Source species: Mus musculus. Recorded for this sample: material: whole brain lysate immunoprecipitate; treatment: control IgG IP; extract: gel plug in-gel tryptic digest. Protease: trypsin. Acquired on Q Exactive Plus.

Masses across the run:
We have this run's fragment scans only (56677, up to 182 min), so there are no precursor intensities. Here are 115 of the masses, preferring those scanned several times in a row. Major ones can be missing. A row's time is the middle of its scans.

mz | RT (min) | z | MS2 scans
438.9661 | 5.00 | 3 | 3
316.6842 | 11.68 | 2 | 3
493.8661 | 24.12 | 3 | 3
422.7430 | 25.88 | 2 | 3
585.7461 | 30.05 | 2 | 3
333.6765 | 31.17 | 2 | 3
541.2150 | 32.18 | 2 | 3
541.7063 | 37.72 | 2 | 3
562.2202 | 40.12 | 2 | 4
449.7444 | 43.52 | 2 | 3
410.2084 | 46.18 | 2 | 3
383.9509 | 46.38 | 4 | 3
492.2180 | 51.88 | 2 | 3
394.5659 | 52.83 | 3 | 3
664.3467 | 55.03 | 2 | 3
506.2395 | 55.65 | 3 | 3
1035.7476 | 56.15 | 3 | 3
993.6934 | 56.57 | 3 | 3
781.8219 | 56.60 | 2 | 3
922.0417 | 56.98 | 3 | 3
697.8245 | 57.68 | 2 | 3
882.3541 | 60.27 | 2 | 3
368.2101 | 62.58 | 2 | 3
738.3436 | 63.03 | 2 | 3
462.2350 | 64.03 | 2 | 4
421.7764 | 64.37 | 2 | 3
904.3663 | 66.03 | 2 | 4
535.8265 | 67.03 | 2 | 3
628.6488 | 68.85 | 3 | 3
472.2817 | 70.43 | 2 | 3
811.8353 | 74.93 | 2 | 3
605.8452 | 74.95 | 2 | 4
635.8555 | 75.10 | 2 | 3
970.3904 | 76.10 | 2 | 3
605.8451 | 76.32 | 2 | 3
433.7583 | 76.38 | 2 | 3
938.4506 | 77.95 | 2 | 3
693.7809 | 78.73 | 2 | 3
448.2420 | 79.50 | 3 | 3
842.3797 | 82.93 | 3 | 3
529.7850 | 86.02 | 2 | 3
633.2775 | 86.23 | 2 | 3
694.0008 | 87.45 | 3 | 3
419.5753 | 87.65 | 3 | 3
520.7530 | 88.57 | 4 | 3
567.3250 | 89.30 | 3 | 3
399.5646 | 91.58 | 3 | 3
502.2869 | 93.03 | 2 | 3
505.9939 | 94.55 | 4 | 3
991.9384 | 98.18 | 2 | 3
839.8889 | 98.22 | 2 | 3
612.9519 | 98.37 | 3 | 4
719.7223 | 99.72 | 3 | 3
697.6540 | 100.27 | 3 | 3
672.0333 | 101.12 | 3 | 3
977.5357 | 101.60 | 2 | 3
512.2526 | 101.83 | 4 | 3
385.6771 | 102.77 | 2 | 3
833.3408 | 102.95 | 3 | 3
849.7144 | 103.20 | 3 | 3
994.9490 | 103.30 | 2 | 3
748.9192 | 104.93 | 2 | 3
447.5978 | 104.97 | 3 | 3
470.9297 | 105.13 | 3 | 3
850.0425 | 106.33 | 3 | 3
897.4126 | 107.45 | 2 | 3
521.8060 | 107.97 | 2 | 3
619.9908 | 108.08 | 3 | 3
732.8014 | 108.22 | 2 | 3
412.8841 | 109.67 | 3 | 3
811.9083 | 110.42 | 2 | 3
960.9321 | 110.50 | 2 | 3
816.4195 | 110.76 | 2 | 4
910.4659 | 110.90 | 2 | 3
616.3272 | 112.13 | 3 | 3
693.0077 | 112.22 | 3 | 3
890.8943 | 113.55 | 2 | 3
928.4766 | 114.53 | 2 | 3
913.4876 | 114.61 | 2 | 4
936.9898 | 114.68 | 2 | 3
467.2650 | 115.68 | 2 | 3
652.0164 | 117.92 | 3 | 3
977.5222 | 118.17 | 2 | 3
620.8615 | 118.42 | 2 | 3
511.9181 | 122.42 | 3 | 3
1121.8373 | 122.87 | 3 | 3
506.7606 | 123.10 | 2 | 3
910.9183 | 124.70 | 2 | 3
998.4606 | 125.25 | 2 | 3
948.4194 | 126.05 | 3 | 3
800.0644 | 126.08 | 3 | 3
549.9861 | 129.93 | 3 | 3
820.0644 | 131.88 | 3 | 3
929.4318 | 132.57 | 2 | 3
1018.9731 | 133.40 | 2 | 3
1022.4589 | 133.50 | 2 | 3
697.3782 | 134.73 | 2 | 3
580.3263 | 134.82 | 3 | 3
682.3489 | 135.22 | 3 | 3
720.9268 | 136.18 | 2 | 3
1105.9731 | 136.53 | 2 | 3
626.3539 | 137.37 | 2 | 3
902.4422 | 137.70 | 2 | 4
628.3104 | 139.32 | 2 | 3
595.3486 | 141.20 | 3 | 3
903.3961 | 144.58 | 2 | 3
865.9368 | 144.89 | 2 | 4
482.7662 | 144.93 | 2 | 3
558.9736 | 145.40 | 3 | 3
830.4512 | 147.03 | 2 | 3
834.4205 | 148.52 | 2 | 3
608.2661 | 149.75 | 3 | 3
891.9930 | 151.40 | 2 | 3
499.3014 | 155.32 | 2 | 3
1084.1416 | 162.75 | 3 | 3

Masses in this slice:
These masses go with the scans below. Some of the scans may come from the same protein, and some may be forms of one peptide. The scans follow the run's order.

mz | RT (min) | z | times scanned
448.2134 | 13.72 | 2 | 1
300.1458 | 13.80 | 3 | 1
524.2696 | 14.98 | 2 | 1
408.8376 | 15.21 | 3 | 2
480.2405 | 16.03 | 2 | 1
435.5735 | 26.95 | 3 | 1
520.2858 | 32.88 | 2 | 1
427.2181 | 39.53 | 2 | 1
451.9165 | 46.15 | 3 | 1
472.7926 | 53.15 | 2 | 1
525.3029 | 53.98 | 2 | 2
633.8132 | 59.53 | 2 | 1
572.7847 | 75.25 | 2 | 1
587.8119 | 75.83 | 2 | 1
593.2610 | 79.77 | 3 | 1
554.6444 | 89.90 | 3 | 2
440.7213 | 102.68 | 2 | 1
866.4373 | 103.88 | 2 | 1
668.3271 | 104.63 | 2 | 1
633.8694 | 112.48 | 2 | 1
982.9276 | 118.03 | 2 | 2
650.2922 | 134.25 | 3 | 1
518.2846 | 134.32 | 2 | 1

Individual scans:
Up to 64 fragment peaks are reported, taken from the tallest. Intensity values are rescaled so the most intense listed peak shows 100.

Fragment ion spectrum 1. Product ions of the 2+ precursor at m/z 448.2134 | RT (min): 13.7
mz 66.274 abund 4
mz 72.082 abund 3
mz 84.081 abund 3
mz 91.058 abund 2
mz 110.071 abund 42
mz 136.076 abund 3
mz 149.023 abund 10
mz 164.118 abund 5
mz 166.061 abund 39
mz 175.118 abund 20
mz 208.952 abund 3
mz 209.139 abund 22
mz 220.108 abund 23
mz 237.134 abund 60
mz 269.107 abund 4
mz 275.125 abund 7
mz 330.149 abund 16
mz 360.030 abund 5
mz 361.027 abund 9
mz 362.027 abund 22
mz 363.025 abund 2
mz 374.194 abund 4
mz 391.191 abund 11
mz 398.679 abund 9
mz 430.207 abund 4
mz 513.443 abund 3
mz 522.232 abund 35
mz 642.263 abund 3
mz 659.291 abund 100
Identified fragments:
y1 175.118
y3 391.191
y4 522.232
y5 659.291
y5++ 330.149
y6++ 398.679
b2 237.134
b3 374.194
y5-NH3 642.263
a2 209.139
int HM 269.107
int HH 275.125
imm. V 72.082
imm. H 110.071
Putative peptide: VHHMSER [99%]
Source protein: BTB/POZ domain-containing protein KCTD6 (Kctd6, Q8BNL5)

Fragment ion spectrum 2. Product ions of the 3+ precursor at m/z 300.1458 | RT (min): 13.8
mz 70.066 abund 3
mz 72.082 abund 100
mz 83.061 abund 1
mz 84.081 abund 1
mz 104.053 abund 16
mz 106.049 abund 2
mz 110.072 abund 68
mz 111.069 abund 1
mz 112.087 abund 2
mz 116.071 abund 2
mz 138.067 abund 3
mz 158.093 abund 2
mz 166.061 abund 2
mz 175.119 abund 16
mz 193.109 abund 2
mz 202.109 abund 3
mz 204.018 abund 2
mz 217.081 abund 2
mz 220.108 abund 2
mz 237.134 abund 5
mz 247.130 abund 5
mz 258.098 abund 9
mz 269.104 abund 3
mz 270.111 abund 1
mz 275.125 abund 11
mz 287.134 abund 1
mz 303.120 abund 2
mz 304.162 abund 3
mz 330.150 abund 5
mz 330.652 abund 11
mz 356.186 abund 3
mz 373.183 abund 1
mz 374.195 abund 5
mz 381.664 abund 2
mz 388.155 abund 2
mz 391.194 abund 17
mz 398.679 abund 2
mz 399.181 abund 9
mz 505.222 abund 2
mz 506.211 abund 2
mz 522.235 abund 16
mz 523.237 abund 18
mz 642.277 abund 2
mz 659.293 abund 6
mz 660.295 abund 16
Identified fragments:
y1 175.119
y2 304.162
y3 391.194
y4 522.235
y5 659.293
y5++ 330.150
y6++ 398.679
b2 237.134
b3 374.195
y1-NH3 158.093
y2-NH3 287.134
y3-H2O 373.183
b3-H2O 356.186
int SE 217.081
int HH-CO 247.130
int HH 275.125
imm. V 72.082
imm. M 104.053
imm. H 110.072
imm. R-NH3 112.087
y5++ iso1 330.652
y6++ iso1 399.181
y4 iso1 523.237
y5 iso1 660.295
Putative peptide: VHHMSER via the M+3 peak [90%]
Source protein: BTB/POZ domain-containing protein KCTD6 (Kctd6, Q8BNL5)

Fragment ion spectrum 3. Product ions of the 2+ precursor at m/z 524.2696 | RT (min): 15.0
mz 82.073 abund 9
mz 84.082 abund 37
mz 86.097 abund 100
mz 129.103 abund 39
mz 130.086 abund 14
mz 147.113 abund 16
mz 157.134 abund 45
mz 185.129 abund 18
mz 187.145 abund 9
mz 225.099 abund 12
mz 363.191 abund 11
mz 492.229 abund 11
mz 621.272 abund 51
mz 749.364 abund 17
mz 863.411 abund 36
Identified fragments:
y1 147.113
y3 363.191
y4 492.229
y5 621.272
y6 749.364
y7 863.411
b2 185.129
y1-H2O 129.103
y1-NH3 130.086
a2 157.134
imm. K-NH3 84.082
imm. L/I 86.097
Putative peptide: LANKEESEK [99%]
Source protein: Ryanodine receptor 2 (Ryr2, E9Q401)

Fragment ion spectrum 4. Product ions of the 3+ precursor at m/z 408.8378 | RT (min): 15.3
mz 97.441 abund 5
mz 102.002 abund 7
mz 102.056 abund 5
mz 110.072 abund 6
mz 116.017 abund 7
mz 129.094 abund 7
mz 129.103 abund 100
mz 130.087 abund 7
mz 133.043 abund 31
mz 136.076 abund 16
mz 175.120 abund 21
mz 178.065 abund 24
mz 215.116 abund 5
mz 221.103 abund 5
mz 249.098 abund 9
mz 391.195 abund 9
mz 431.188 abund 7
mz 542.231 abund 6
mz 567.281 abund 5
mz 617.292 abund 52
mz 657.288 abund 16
Identified fragments:
y1 175.120
imm. H 110.072
imm. C(cam) 133.043
Putative peptide: KHPC[Carbamidomethyl]DHC[Carbamidomethyl]DR [60%]
Source protein: MKIAA0198 protein (Plagl2, Q6ZQG6), if the peptide is right

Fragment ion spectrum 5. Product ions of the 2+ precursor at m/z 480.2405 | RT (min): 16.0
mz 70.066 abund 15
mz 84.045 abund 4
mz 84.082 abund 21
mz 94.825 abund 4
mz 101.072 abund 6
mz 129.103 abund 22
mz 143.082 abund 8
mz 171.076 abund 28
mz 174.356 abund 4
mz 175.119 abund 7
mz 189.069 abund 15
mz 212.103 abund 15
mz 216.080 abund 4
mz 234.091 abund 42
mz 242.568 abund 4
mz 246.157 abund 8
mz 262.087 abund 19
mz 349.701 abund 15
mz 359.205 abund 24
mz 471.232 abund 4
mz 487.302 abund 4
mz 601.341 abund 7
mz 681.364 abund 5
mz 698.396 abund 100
Identified fragments:
y1 175.119
y3 359.205
y4 487.302
y5 601.341
y6 698.396
y6++ 349.701
b2 262.087
y6-NH3 681.364
a2 234.091
precursor-H2O++ 471.232
int PN 212.103
imm. P 70.066
imm. K-NH3 84.082
Putative peptide: C[Carbamidomethyl]TPNKPSR [99%]
Source protein: Sarcoplasmic/endoplasmic reticulum calcium ATPase 2 (Atp2a2, O55143)

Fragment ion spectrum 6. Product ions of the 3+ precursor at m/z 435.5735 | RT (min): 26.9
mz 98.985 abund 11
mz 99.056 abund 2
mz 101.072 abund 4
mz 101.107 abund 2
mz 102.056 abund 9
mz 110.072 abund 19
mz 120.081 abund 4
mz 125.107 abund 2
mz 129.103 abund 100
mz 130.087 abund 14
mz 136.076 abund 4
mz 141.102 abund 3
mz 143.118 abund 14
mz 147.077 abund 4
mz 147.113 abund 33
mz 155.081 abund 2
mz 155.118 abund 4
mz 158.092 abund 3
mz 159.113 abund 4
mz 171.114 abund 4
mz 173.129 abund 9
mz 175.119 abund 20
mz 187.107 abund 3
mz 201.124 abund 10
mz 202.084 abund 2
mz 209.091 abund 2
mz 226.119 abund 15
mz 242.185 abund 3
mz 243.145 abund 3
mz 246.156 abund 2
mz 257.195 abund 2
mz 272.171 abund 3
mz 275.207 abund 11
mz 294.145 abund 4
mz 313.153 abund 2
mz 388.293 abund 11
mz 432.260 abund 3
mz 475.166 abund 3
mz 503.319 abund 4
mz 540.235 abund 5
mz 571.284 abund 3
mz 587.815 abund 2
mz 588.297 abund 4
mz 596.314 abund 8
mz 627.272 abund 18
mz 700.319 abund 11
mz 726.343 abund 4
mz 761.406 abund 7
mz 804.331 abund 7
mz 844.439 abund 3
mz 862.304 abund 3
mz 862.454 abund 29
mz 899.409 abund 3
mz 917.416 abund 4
Identified fragments:
y1 147.113
y2 275.207
y3 388.293
y4 503.319
y6 761.406
y7 862.454
y10++ 596.314
b2 201.124
b8 917.416
y1-H2O 129.103
y1-NH3 130.087
y2-H2O 257.195
y7-H2O 844.439
b8-H2O 899.409
b10-NH3++ 571.284
a2 173.129
int TEED 475.166
imm. K 101.107
imm. E 102.056
Putative peptide: LSNKTEEDIKK [99%]
Source protein: Growth arrest-specific protein 7 (Gas7, Q60780)

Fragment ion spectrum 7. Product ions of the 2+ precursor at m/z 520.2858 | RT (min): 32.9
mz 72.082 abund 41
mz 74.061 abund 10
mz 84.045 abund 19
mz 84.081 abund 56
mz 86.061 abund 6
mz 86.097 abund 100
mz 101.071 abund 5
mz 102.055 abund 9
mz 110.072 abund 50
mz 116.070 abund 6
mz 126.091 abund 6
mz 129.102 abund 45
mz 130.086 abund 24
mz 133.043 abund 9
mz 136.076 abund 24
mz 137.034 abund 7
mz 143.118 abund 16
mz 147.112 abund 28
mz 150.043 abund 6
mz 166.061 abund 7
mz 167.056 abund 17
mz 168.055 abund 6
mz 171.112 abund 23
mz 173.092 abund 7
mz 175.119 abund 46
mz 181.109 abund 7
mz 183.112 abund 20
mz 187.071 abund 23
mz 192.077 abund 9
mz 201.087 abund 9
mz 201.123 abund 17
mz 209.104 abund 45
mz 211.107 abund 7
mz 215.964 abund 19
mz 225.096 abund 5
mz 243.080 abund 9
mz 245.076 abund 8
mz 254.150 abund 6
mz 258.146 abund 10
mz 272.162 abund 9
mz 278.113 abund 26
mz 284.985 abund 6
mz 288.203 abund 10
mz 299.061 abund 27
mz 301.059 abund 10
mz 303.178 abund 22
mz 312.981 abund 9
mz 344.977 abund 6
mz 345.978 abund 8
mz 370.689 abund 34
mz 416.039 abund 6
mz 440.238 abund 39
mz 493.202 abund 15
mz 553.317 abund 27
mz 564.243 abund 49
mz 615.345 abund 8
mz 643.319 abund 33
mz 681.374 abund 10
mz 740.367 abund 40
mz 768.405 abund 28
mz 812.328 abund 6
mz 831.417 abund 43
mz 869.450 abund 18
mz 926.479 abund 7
Identified fragments:
y1 175.119
y2 303.178
y3 440.238
y4 553.317
y5 681.374
y6 768.405
y7 869.450
y8 926.479
b2 171.112
b3 272.162
b3-H2O 254.150
a2 143.118
imm. T 74.061
imm. Q-NH3 84.045
imm. L/I 86.097
imm. Q 101.071
imm. H 110.072
Putative peptide: LGTSQLHQR [99%]
Source protein: Coiled-coil domain-containing protein 93 (Ccdc93, Q7TQK5)

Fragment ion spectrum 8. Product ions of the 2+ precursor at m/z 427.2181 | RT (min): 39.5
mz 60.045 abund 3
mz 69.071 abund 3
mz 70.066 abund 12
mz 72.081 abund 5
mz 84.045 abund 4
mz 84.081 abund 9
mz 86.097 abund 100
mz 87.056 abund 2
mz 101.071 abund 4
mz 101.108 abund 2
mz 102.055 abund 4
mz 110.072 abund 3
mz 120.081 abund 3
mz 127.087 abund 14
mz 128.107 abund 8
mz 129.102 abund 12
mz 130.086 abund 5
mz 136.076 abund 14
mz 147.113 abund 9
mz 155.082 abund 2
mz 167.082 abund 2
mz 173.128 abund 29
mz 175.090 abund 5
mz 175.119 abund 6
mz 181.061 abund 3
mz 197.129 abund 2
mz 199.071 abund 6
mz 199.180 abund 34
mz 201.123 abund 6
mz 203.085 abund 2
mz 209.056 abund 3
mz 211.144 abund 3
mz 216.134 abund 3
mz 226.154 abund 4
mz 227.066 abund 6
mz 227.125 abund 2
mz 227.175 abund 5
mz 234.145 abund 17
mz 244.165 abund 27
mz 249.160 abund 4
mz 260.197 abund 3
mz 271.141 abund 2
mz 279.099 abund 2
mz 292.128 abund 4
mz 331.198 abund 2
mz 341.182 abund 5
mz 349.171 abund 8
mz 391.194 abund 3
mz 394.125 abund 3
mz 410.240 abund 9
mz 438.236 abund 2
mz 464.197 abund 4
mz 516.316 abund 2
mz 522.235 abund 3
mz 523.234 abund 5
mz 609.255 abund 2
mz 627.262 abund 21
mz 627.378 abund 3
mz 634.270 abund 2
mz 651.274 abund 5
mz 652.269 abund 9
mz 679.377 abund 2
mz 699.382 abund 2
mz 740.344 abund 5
Identified fragments:
y1 147.113
y2 234.145
y3 349.171
y4 464.197
y5 627.262
y6 740.344
b2 227.175
y1-H2O 129.102
y1-NH3 130.086
y2-H2O 216.134
y5-H2O 609.255
a2 199.180
int YD 279.099
int YDD 394.125
imm. S 60.045
imm. K-NH3 84.081
imm. L/I 86.097
imm. K 101.108
imm. Y 136.076
Putative peptide: IIYDDSK [99%]
Source protein: Guanylate cyclase soluble subunit beta-1 (Gucy1b1, O54865)

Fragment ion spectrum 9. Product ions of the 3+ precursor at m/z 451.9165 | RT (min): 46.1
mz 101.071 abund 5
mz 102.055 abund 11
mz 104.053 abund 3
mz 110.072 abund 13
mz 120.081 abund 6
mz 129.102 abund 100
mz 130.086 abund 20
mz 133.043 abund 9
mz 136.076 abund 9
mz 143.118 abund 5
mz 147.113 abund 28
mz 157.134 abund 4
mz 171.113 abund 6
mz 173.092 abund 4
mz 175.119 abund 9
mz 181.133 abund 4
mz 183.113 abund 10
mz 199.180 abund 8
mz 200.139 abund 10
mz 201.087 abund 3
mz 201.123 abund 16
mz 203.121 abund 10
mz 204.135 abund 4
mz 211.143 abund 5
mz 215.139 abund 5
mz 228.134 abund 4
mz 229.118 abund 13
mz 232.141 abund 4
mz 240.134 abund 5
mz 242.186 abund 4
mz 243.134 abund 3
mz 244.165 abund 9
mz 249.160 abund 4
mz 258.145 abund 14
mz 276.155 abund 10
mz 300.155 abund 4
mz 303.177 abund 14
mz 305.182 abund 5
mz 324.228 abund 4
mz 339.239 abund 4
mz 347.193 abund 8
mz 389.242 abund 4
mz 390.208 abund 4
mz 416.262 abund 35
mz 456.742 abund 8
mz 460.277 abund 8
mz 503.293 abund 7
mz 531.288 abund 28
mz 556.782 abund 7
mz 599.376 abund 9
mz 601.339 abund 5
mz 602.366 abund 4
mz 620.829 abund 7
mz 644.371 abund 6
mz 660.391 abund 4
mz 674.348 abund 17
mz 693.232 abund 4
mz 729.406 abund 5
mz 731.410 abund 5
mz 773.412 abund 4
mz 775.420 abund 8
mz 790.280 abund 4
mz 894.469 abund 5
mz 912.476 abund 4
Identified fragments:
y1 147.113
y2 276.155
y3 347.193
y4 460.277
y6 660.391
y7 775.420
y8 912.476
y8++ 456.742
y10++ 556.782
y11++ 620.829
b2 242.186
b8 894.469
y1-H2O 129.102
y1-NH3 130.086
y2-H2O 258.145
b10-NH3++ 531.288
imm. E 102.055
imm. H 110.072
Putative peptide: LKAEHDSILAEK [99%]
Source protein: Threonine--tRNA ligase 1, cytoplasmic (Tars1, Q9D0R2)

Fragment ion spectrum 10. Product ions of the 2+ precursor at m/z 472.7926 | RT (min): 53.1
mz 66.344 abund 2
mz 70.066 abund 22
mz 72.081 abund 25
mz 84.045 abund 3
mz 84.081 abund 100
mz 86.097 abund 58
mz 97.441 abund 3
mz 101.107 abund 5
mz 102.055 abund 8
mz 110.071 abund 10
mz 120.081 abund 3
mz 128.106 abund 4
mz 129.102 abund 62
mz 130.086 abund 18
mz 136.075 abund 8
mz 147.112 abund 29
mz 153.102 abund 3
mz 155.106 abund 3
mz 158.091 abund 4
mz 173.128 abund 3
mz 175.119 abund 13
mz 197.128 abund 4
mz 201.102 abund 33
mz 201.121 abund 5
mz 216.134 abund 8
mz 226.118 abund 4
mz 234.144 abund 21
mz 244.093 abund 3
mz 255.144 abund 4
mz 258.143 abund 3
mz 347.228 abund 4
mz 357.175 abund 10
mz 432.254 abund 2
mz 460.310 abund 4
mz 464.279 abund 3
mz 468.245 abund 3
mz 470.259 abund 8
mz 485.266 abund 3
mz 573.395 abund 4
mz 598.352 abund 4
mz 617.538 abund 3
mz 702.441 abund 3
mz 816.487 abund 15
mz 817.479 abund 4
Identified fragments:
y1 147.112
y2 234.144
y3 347.228
y4 460.310
y5 573.395
y6 702.441
y7 816.487
b4 485.266
b5 598.352
y1-H2O 129.102
y1-NH3 130.086
y2-H2O 216.134
b2-NH3 226.118
b4-NH3 468.245
a1 101.107
precursor-NH3++ 464.279
int NEL 357.175
int NELL 470.259
imm. E-H2O 84.045
imm. K-NH3 84.081
imm. L/I 86.097
imm. E 102.055
Putative peptide: KNELLLSK [99%]
Source protein: Coiled-coil domain-containing protein 93 (Ccdc93, Q7TQK5)

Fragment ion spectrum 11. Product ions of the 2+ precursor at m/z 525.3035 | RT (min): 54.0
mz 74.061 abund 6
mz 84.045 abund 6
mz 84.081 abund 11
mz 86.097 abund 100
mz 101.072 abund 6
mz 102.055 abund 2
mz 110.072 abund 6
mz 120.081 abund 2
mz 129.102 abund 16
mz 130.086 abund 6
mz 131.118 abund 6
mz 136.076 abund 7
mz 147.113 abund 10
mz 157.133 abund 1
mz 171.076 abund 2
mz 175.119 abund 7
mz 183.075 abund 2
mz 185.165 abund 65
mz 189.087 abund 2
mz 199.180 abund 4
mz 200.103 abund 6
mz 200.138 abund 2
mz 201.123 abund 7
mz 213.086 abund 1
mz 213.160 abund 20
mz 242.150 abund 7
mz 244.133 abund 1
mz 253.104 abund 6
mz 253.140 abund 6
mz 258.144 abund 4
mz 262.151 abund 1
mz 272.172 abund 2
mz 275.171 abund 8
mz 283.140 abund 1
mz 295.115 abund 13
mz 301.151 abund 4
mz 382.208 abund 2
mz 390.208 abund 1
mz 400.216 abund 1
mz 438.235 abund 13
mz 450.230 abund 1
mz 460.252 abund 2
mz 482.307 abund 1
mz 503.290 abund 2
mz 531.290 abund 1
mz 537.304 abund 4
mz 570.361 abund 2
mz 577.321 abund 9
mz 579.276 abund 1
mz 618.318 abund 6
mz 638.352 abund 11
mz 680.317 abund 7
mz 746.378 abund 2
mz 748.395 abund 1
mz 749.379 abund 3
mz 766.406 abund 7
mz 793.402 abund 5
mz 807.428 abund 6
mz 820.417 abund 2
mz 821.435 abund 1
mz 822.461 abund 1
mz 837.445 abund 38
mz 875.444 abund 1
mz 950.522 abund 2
Identified fragments:
y1 147.113
y3 275.171
y4 438.235
y5 537.304
y6 638.352
y7 766.406
y8 837.445
y9 950.522
b2 213.160
y1-H2O 129.102
y1-NH3 130.086
y2-H2O 200.138
y2-NH3 201.123
y3-NH3 258.144
y7-H2O 748.395
y7-NH3 749.379
y8-NH3 820.417
a2 185.165
int AQ 200.103
int AQT-H2O 283.140
int AQT 301.151
int AQTV 400.216
imm. T 74.061
imm. Q-NH3 84.045
imm. K-NH3 84.081
imm. L/I 86.097
imm. Q 101.072
imm. Y 136.076
Putative peptide: VIAQTVYGAK [99%]
Source protein: Monofunctional C1-tetrahydrofolate synthase, mitochondrial (Mthfd1l, Q3V3R1)

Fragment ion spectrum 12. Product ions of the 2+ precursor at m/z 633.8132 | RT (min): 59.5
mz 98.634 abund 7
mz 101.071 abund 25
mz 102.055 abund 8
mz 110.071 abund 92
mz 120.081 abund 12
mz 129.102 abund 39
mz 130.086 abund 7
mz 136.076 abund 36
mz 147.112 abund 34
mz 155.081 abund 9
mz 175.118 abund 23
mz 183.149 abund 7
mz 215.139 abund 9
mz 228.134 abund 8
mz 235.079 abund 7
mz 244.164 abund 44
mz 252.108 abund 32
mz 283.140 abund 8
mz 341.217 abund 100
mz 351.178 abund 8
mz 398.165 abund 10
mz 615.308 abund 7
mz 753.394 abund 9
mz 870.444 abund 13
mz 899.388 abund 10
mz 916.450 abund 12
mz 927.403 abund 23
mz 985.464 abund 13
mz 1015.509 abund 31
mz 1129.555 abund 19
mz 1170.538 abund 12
Identified fragments:
y1 175.118
y6 753.394
y7 916.450
y8 1015.509
y9 1129.555
b2 252.108
b3 351.178
b2-NH3 235.079
imm. H 110.071
imm. Y 136.076
Putative peptide: HNVYSIYNTR [99%]
Source protein: Ryanodine receptor 2 (Ryr2, E9Q401)

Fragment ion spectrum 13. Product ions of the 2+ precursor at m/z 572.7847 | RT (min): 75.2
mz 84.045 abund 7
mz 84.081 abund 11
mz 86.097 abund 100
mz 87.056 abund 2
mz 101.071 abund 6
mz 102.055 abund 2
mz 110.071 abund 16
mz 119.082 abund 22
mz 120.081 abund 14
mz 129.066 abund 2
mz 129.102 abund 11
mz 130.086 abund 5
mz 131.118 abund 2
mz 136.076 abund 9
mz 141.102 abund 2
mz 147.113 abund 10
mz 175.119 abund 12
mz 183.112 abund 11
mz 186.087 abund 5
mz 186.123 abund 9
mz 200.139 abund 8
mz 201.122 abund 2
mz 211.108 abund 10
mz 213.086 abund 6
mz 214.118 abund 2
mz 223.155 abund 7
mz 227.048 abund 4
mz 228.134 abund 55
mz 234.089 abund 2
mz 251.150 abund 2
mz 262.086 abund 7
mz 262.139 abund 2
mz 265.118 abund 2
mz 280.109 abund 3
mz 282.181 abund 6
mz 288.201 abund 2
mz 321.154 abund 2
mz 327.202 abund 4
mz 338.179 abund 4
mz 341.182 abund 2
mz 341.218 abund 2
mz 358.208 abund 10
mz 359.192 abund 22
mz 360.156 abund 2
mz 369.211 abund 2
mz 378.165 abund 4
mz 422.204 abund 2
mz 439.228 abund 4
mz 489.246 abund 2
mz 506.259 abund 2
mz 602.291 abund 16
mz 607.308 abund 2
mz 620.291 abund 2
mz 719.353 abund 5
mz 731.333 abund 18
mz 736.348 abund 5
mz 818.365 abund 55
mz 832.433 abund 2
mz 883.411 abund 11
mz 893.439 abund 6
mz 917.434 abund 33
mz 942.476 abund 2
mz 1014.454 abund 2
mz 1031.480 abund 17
Identified fragments:
y1 175.119
y2 338.179
y3 439.228
y4 602.291
y5 731.333
y6 818.365
y7 917.434
y8 1031.480
b2 228.134
b3 327.202
y2-NH3 321.154
y3-NH3 422.204
y8-NH3 1014.454
b2-NH3 211.108
a2 200.139
int NV-CO 186.123
int NV 214.118
int YT 265.118
imm. E-H2O 84.045
imm. L/I 86.097
imm. N 87.056
imm. E 102.055
imm. Y 136.076
Putative peptide: INVSEYTYR [99%]
Source protein: Guanylate cyclase soluble subunit beta-1 (Gucy1b1, O54865)
Probably mixed in: TC[Carbamidomethyl]FETFPDK/2 at m/z 572.75, with y1 147.113, b2 262.086, y2 262.139, y3 359.192, y4 506.259, y5 607.308, y6 736.348, y7 883.411

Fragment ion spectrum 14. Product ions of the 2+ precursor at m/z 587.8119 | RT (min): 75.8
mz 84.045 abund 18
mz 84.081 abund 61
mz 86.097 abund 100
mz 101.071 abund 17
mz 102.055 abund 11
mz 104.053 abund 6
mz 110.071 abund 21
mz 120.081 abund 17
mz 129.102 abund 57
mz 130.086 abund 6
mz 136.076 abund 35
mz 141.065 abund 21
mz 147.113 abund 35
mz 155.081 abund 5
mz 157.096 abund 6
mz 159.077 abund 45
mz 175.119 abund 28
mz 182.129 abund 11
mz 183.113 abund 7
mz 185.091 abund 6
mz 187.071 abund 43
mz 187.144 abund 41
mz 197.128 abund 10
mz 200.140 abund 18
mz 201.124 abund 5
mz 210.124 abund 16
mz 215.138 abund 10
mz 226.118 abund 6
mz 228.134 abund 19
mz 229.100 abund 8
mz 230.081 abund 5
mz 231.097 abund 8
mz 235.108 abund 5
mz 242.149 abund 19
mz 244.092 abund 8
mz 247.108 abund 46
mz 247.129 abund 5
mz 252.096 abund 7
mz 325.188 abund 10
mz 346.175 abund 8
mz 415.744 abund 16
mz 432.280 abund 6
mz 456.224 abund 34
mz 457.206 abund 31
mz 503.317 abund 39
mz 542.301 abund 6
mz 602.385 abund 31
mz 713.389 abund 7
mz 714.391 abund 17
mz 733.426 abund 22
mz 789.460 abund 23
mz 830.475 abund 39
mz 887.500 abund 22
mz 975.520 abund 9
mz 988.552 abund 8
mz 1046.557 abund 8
Identified fragments:
y1 147.113
y4 432.280
y5 503.317
y6 602.385
y7 733.426
y8 830.475
y8++ 415.744
y9 887.500
y10 988.552
b2 187.071
y1-H2O 129.102
y1-NH3 130.086
a2 159.077
int VAA 242.149
imm. E-H2O 84.045
imm. K-NH3 84.081
imm. L/I 86.097
imm. E 102.055
imm. M 104.053
Putative peptide: GETGPMVAATLK [99%]
Source protein: Ryanodine receptor 2 (Ryr2, E9Q401)

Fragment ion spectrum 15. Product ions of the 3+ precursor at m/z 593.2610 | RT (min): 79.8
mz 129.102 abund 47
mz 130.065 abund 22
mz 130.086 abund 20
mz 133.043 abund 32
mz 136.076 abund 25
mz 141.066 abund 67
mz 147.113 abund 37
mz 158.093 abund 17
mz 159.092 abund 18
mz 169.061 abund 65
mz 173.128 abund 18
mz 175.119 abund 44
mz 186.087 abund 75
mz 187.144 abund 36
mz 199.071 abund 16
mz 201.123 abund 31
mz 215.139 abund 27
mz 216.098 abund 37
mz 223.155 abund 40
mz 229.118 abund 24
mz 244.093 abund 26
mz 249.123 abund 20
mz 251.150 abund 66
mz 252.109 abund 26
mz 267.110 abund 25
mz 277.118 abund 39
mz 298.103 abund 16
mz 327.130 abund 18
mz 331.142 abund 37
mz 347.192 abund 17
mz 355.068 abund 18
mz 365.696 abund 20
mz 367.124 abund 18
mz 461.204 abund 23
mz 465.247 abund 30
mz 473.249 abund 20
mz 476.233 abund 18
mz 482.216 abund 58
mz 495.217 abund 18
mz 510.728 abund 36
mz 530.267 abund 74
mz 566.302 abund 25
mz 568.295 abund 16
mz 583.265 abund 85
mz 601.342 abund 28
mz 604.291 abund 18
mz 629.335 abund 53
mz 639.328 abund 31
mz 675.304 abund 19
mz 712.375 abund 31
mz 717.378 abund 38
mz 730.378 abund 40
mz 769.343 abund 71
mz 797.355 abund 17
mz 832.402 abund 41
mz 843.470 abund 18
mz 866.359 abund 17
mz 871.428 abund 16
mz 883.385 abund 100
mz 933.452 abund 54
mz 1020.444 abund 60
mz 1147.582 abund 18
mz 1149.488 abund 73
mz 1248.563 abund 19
Identified fragments:
y1 175.119
y3 482.216
y4 583.265
y5 769.343
y6 883.385
y7 1020.444
y7++ 510.728
y8 1149.488
y9 1248.563
y10++ 675.304
b2 186.087
y6-NH3 866.359
b2-NH3 169.061
b3-NH3 298.103
a2 158.093
imm. C(cam) 133.043
imm. W 159.092
Putative peptide: ANENTVEHNWTFC[Carbamidomethyl]R [99%]
Source protein: BTB/POZ domain-containing protein KCTD6 (Kctd6, Q8BNL5)

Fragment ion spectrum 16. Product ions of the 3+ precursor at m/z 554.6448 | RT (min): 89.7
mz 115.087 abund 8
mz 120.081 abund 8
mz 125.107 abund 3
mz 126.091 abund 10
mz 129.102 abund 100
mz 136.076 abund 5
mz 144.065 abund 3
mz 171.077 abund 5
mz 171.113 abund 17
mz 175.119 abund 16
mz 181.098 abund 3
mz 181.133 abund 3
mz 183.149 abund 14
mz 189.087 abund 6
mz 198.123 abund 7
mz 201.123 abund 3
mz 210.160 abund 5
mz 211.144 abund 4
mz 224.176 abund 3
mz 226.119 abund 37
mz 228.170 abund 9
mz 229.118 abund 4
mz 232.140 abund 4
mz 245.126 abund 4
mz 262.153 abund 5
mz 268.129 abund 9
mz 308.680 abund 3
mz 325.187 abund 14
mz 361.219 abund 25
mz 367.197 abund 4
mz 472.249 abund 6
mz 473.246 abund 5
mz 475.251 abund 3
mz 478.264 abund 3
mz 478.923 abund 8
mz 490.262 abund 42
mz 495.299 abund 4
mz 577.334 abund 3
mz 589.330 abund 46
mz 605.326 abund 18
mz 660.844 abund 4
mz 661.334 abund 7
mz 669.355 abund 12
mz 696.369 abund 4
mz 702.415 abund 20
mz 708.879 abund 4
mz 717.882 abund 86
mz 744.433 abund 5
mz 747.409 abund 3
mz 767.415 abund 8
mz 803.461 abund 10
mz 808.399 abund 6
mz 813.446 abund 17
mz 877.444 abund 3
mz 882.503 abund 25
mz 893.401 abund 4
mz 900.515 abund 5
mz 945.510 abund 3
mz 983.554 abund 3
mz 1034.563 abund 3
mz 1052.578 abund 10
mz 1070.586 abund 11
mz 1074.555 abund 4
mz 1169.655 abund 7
Identified fragments:
y7 882.503
y8 983.554
y9 1070.586
b2 171.113
y1-H2O 129.102
y9-H2O 1052.578
imm. F 120.081
imm. Y 136.076
Putative peptide: GIPNPISTPKVTYFK [90%]
Source protein: SERTA domain-containing protein 4 (Sertad4, A7DTG3)

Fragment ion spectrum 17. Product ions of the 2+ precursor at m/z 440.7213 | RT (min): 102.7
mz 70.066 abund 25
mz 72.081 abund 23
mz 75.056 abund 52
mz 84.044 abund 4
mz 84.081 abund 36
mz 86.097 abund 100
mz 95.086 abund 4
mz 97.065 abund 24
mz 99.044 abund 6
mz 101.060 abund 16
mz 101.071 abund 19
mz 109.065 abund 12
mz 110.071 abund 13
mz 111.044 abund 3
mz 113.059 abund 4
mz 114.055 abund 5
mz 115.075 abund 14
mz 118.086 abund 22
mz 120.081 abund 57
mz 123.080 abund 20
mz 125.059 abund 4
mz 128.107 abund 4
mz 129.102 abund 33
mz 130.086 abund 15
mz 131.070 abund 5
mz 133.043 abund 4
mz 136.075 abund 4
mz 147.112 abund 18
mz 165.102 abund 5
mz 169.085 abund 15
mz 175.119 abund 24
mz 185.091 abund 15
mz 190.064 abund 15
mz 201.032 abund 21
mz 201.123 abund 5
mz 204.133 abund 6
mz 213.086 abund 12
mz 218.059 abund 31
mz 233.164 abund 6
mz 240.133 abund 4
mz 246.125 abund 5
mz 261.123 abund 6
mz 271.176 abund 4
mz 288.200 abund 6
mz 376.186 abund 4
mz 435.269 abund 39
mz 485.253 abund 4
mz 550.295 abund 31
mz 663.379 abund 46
Identified fragments:
y1 175.119
y2 288.200
y3 435.269
y4 550.295
y5 663.379
b2 218.059
y2-NH3 271.176
a2 190.064
int LDF 376.186
imm. L/I 86.097
imm. F 120.081
imm. C(cam) 133.043
Putative peptide: GC[Carbamidomethyl]LDFLR [90%]
Source protein: Threonine--tRNA ligase 1, cytoplasmic (Tars1, Q9D0R2) (or a close relative)

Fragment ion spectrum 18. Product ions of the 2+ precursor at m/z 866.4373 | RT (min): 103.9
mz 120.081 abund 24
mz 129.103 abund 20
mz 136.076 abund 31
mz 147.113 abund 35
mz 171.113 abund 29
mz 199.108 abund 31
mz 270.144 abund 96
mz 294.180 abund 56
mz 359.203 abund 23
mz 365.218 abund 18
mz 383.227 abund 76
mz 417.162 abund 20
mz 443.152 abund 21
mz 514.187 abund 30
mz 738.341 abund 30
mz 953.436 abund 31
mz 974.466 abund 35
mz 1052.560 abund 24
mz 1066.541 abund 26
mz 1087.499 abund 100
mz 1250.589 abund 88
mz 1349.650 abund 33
Identified fragments:
y1 147.113
y2 294.180
y6 738.341
y8 974.466
y10 1250.589
y11 1349.650
b2 199.108
b3 270.144
b4 383.227
y1-H2O 129.103
b4-H2O 365.218
a2 171.113
imm. F 120.081
Putative peptide: TPALVFEHVNNTDFK [99%]
Source protein: Casein kinase II subunit alpha (Csnk2a1, Q60737)

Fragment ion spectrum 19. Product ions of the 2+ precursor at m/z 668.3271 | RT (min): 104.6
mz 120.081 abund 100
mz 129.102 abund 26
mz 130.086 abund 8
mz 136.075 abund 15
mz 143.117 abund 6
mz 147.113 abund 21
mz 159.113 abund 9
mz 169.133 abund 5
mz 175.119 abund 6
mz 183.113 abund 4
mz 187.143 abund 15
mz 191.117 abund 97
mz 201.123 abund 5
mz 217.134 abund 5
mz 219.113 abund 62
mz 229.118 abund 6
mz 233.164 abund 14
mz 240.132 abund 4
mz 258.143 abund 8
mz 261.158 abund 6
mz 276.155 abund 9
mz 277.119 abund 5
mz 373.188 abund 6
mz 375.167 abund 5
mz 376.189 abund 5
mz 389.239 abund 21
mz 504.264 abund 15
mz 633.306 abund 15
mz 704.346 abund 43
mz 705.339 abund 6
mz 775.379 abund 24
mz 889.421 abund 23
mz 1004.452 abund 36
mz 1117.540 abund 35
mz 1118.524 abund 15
Identified fragments:
y1 147.113
y2 276.155
y3 389.239
y4 504.264
y5 633.306
y6 704.346
y7 775.379
y8 889.421
y9 1004.452
y10 1117.540
b2 219.113
y1-H2O 129.102
y1-NH3 130.086
y2-H2O 258.143
a2 191.117
int LD-CO 201.123
int LD 229.118
int FL-CO 233.164
int FL 261.158
int FLD 376.189
imm. F 120.081
Putative peptide: AFLDNAAEDLEK [99%]
Source protein: Ryanodine receptor 2 (Ryr2, E9Q401)

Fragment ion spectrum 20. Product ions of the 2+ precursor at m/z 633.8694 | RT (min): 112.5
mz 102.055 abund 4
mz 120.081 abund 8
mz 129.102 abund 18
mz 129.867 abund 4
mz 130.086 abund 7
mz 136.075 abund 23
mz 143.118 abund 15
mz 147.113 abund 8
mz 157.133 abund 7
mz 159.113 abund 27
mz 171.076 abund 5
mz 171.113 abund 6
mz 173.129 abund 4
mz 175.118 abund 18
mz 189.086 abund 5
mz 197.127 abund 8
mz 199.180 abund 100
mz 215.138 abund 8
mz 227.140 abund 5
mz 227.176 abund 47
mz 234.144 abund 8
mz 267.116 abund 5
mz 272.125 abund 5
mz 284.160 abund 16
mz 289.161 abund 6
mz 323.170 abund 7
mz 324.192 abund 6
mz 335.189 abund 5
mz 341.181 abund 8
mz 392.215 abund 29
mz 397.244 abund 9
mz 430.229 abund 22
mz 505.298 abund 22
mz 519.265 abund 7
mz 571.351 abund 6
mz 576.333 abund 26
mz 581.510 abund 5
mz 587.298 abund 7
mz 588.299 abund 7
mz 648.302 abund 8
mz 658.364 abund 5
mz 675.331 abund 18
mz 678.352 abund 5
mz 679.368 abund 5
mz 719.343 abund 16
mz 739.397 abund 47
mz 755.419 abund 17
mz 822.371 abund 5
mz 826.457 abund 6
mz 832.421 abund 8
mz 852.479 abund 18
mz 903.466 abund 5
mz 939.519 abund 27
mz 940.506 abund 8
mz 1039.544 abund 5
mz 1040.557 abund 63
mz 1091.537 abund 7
Identified fragments:
y1 147.113
y2 234.144
y3 335.189
y4 392.215
y5 505.298
y6 576.333
y7 739.397
y8 852.479
y9 939.519
y10 1040.557
b2 227.176
y1-H2O 129.102
y1-NH3 130.086
b4-H2O 397.244
a2 199.180
int LG-CO 143.118
int TS-H2O 171.076
int LG 171.113
int TS 189.086
int LT-H2O 197.127
int LT 215.138
imm. Y 136.075
Putative peptide: ILTSLYALGTSK [99%]
Source protein: Ryanodine receptor 2 (Ryr2, E9Q401)

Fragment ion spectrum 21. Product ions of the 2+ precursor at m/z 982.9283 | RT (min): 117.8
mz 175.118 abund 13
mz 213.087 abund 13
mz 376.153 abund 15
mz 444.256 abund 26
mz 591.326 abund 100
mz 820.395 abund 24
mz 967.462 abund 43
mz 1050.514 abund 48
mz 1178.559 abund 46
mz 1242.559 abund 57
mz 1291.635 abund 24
Identified fragments:
y1 175.118
y4 444.256
y5 591.326
y8 820.395
y9 967.462
y12 1242.559
b3 376.153
y12-CH4SO 1178.559
int PD 213.087
Putative peptide: YPDSM[Oxidation]LGAM[Oxidation]FGGDFPTAR [90%]
Source protein: BTB/POZ domain-containing protein KCTD6 (Kctd6, Q8BNL5)

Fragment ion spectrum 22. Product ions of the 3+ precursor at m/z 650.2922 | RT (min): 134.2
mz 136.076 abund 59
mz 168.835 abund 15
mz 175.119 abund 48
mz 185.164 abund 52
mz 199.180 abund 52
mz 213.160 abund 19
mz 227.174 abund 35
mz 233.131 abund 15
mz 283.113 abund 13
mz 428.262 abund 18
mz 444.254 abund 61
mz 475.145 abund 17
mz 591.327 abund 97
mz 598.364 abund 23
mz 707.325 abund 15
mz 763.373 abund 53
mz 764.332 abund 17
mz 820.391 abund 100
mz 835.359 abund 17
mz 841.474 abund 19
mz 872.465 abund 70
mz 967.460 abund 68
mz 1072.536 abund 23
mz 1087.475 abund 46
Against scan 21, this peptide measures about 15.99 Da lighter. Shared peaks include scan 21's y1, y4, y5, y8 and y9.
Identified fragments:
y1 175.119
y4 444.254
y5 591.327
y7 763.373
y8 820.391
y9 967.460
b7 764.332
b8 835.359
a2 233.131
imm. Y 136.076
Putative peptide: YPDSMLGAM[Oxidation]FGGDFPTAR [85%] / YPDSM[Oxidation]LGAMFGGDFPTAR [5%]
Source protein: BTB/POZ domain-containing protein KCTD6 (Kctd6, Q8BNL5)

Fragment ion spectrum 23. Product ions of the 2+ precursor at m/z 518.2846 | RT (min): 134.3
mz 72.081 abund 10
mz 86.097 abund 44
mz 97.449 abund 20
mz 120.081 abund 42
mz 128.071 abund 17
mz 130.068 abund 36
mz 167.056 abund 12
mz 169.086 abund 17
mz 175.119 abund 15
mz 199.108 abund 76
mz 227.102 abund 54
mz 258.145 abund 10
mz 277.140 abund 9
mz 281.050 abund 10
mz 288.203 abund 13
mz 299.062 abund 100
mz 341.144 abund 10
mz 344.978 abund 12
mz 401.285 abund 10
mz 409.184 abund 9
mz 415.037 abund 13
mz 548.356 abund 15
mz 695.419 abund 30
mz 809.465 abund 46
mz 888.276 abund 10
Identified fragments:
y1 175.119
y2 288.203
y3 401.285
y4 548.356
y5 695.419
y6 809.465
b2 227.102
b3 341.144
a2 199.108
int NFF 409.184
imm. L/I 86.097
imm. F 120.081
Putative peptide: PENFFLLR [99%]
Source protein: Serine/threonine-protein phosphatase PP1-alpha catalytic subunit (Ppp1ca, P62137) (or a close relative)

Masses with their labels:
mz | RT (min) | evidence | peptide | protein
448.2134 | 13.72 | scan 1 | VHHMSER | Kctd6
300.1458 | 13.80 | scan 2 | VHHMSER via the M+3 peak | Kctd6
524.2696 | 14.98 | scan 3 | LANKEESEK | Ryr2
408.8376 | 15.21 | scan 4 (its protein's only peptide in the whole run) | KHPC[Carbamidomethyl]DHC[Carbamidomethyl]DR (uncertain) | Plagl2, if the peptide is right (rests on one peptide)
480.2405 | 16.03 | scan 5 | C[Carbamidomethyl]TPNKPSR | Atp2a2
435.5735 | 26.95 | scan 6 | LSNKTEEDIKK | Gas7
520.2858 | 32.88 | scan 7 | LGTSQLHQR | Ccdc93
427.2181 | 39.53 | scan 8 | IIYDDSK | Gucy1b1
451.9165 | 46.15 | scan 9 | LKAEHDSILAEK | Tars1
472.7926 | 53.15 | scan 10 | KNELLLSK | Ccdc93
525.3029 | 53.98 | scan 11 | VIAQTVYGAK | Mthfd1l
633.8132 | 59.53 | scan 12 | HNVYSIYNTR | Ryr2
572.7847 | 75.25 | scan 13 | INVSEYTYR | Gucy1b1
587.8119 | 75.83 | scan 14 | GETGPMVAATLK | Ryr2
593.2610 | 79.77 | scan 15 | ANENTVEHNWTFC[Carbamidomethyl]R | Kctd6
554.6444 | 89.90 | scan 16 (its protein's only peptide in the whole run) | GIPNPISTPKVTYFK | Sertad4 (rests on one peptide)
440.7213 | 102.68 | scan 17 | GC[Carbamidomethyl]LDFLR | Tars1 (or a close relative)
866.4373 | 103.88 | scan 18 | TPALVFEHVNNTDFK | Csnk2a1
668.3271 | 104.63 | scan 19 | AFLDNAAEDLEK | Ryr2
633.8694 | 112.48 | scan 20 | ILTSLYALGTSK | Ryr2
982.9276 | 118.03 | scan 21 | YPDSM[Oxidation]LGAM[Oxidation]FGGDFPTAR | Kctd6
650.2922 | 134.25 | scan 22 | YPDSMLGAM[Oxidation]FGGDFPTAR (site uncertain) | Kctd6
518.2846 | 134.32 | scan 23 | PENFFLLR | Ppp1ca (or a close relative)

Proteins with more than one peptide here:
- Scans 1, 2, 15, 21 and 22: 3 peptides of BTB/POZ domain-containing protein KCTD6 (Kctd6, Q8BNL5). These scans cover residues 33-50 and 210-230 of its 237 residues.
- Scans 3, 12, 14, 19 and 20: 5 peptides of Ryanodine receptor 2 (Ryr2, E9Q401). These scans cover residues 3058-3069, 3132-3143, 3177-3186, 3748-3759 and 4214-4222 of its 4966 residues.
- Scans 7 and 10: 2 peptides of Coiled-coil domain-containing protein 93 (Ccdc93, Q7TQK5). These scans cover residues 309-317 and 616-623 of its 629 residues.
- Scans 8 and 13: 2 peptides of Guanylate cyclase soluble subunit beta-1 (Gucy1b1, O54865). These scans cover residues 41-47 and 562-570 of its 620 residues.
- Scans 9 and 17: 2 peptides of Threonine--tRNA ligase 1, cytoplasmic (Tars1, Q9D0R2). These scans cover residues 63-74 and 477-483 of its 722 residues. 1 of the peptides could also come from a close relative.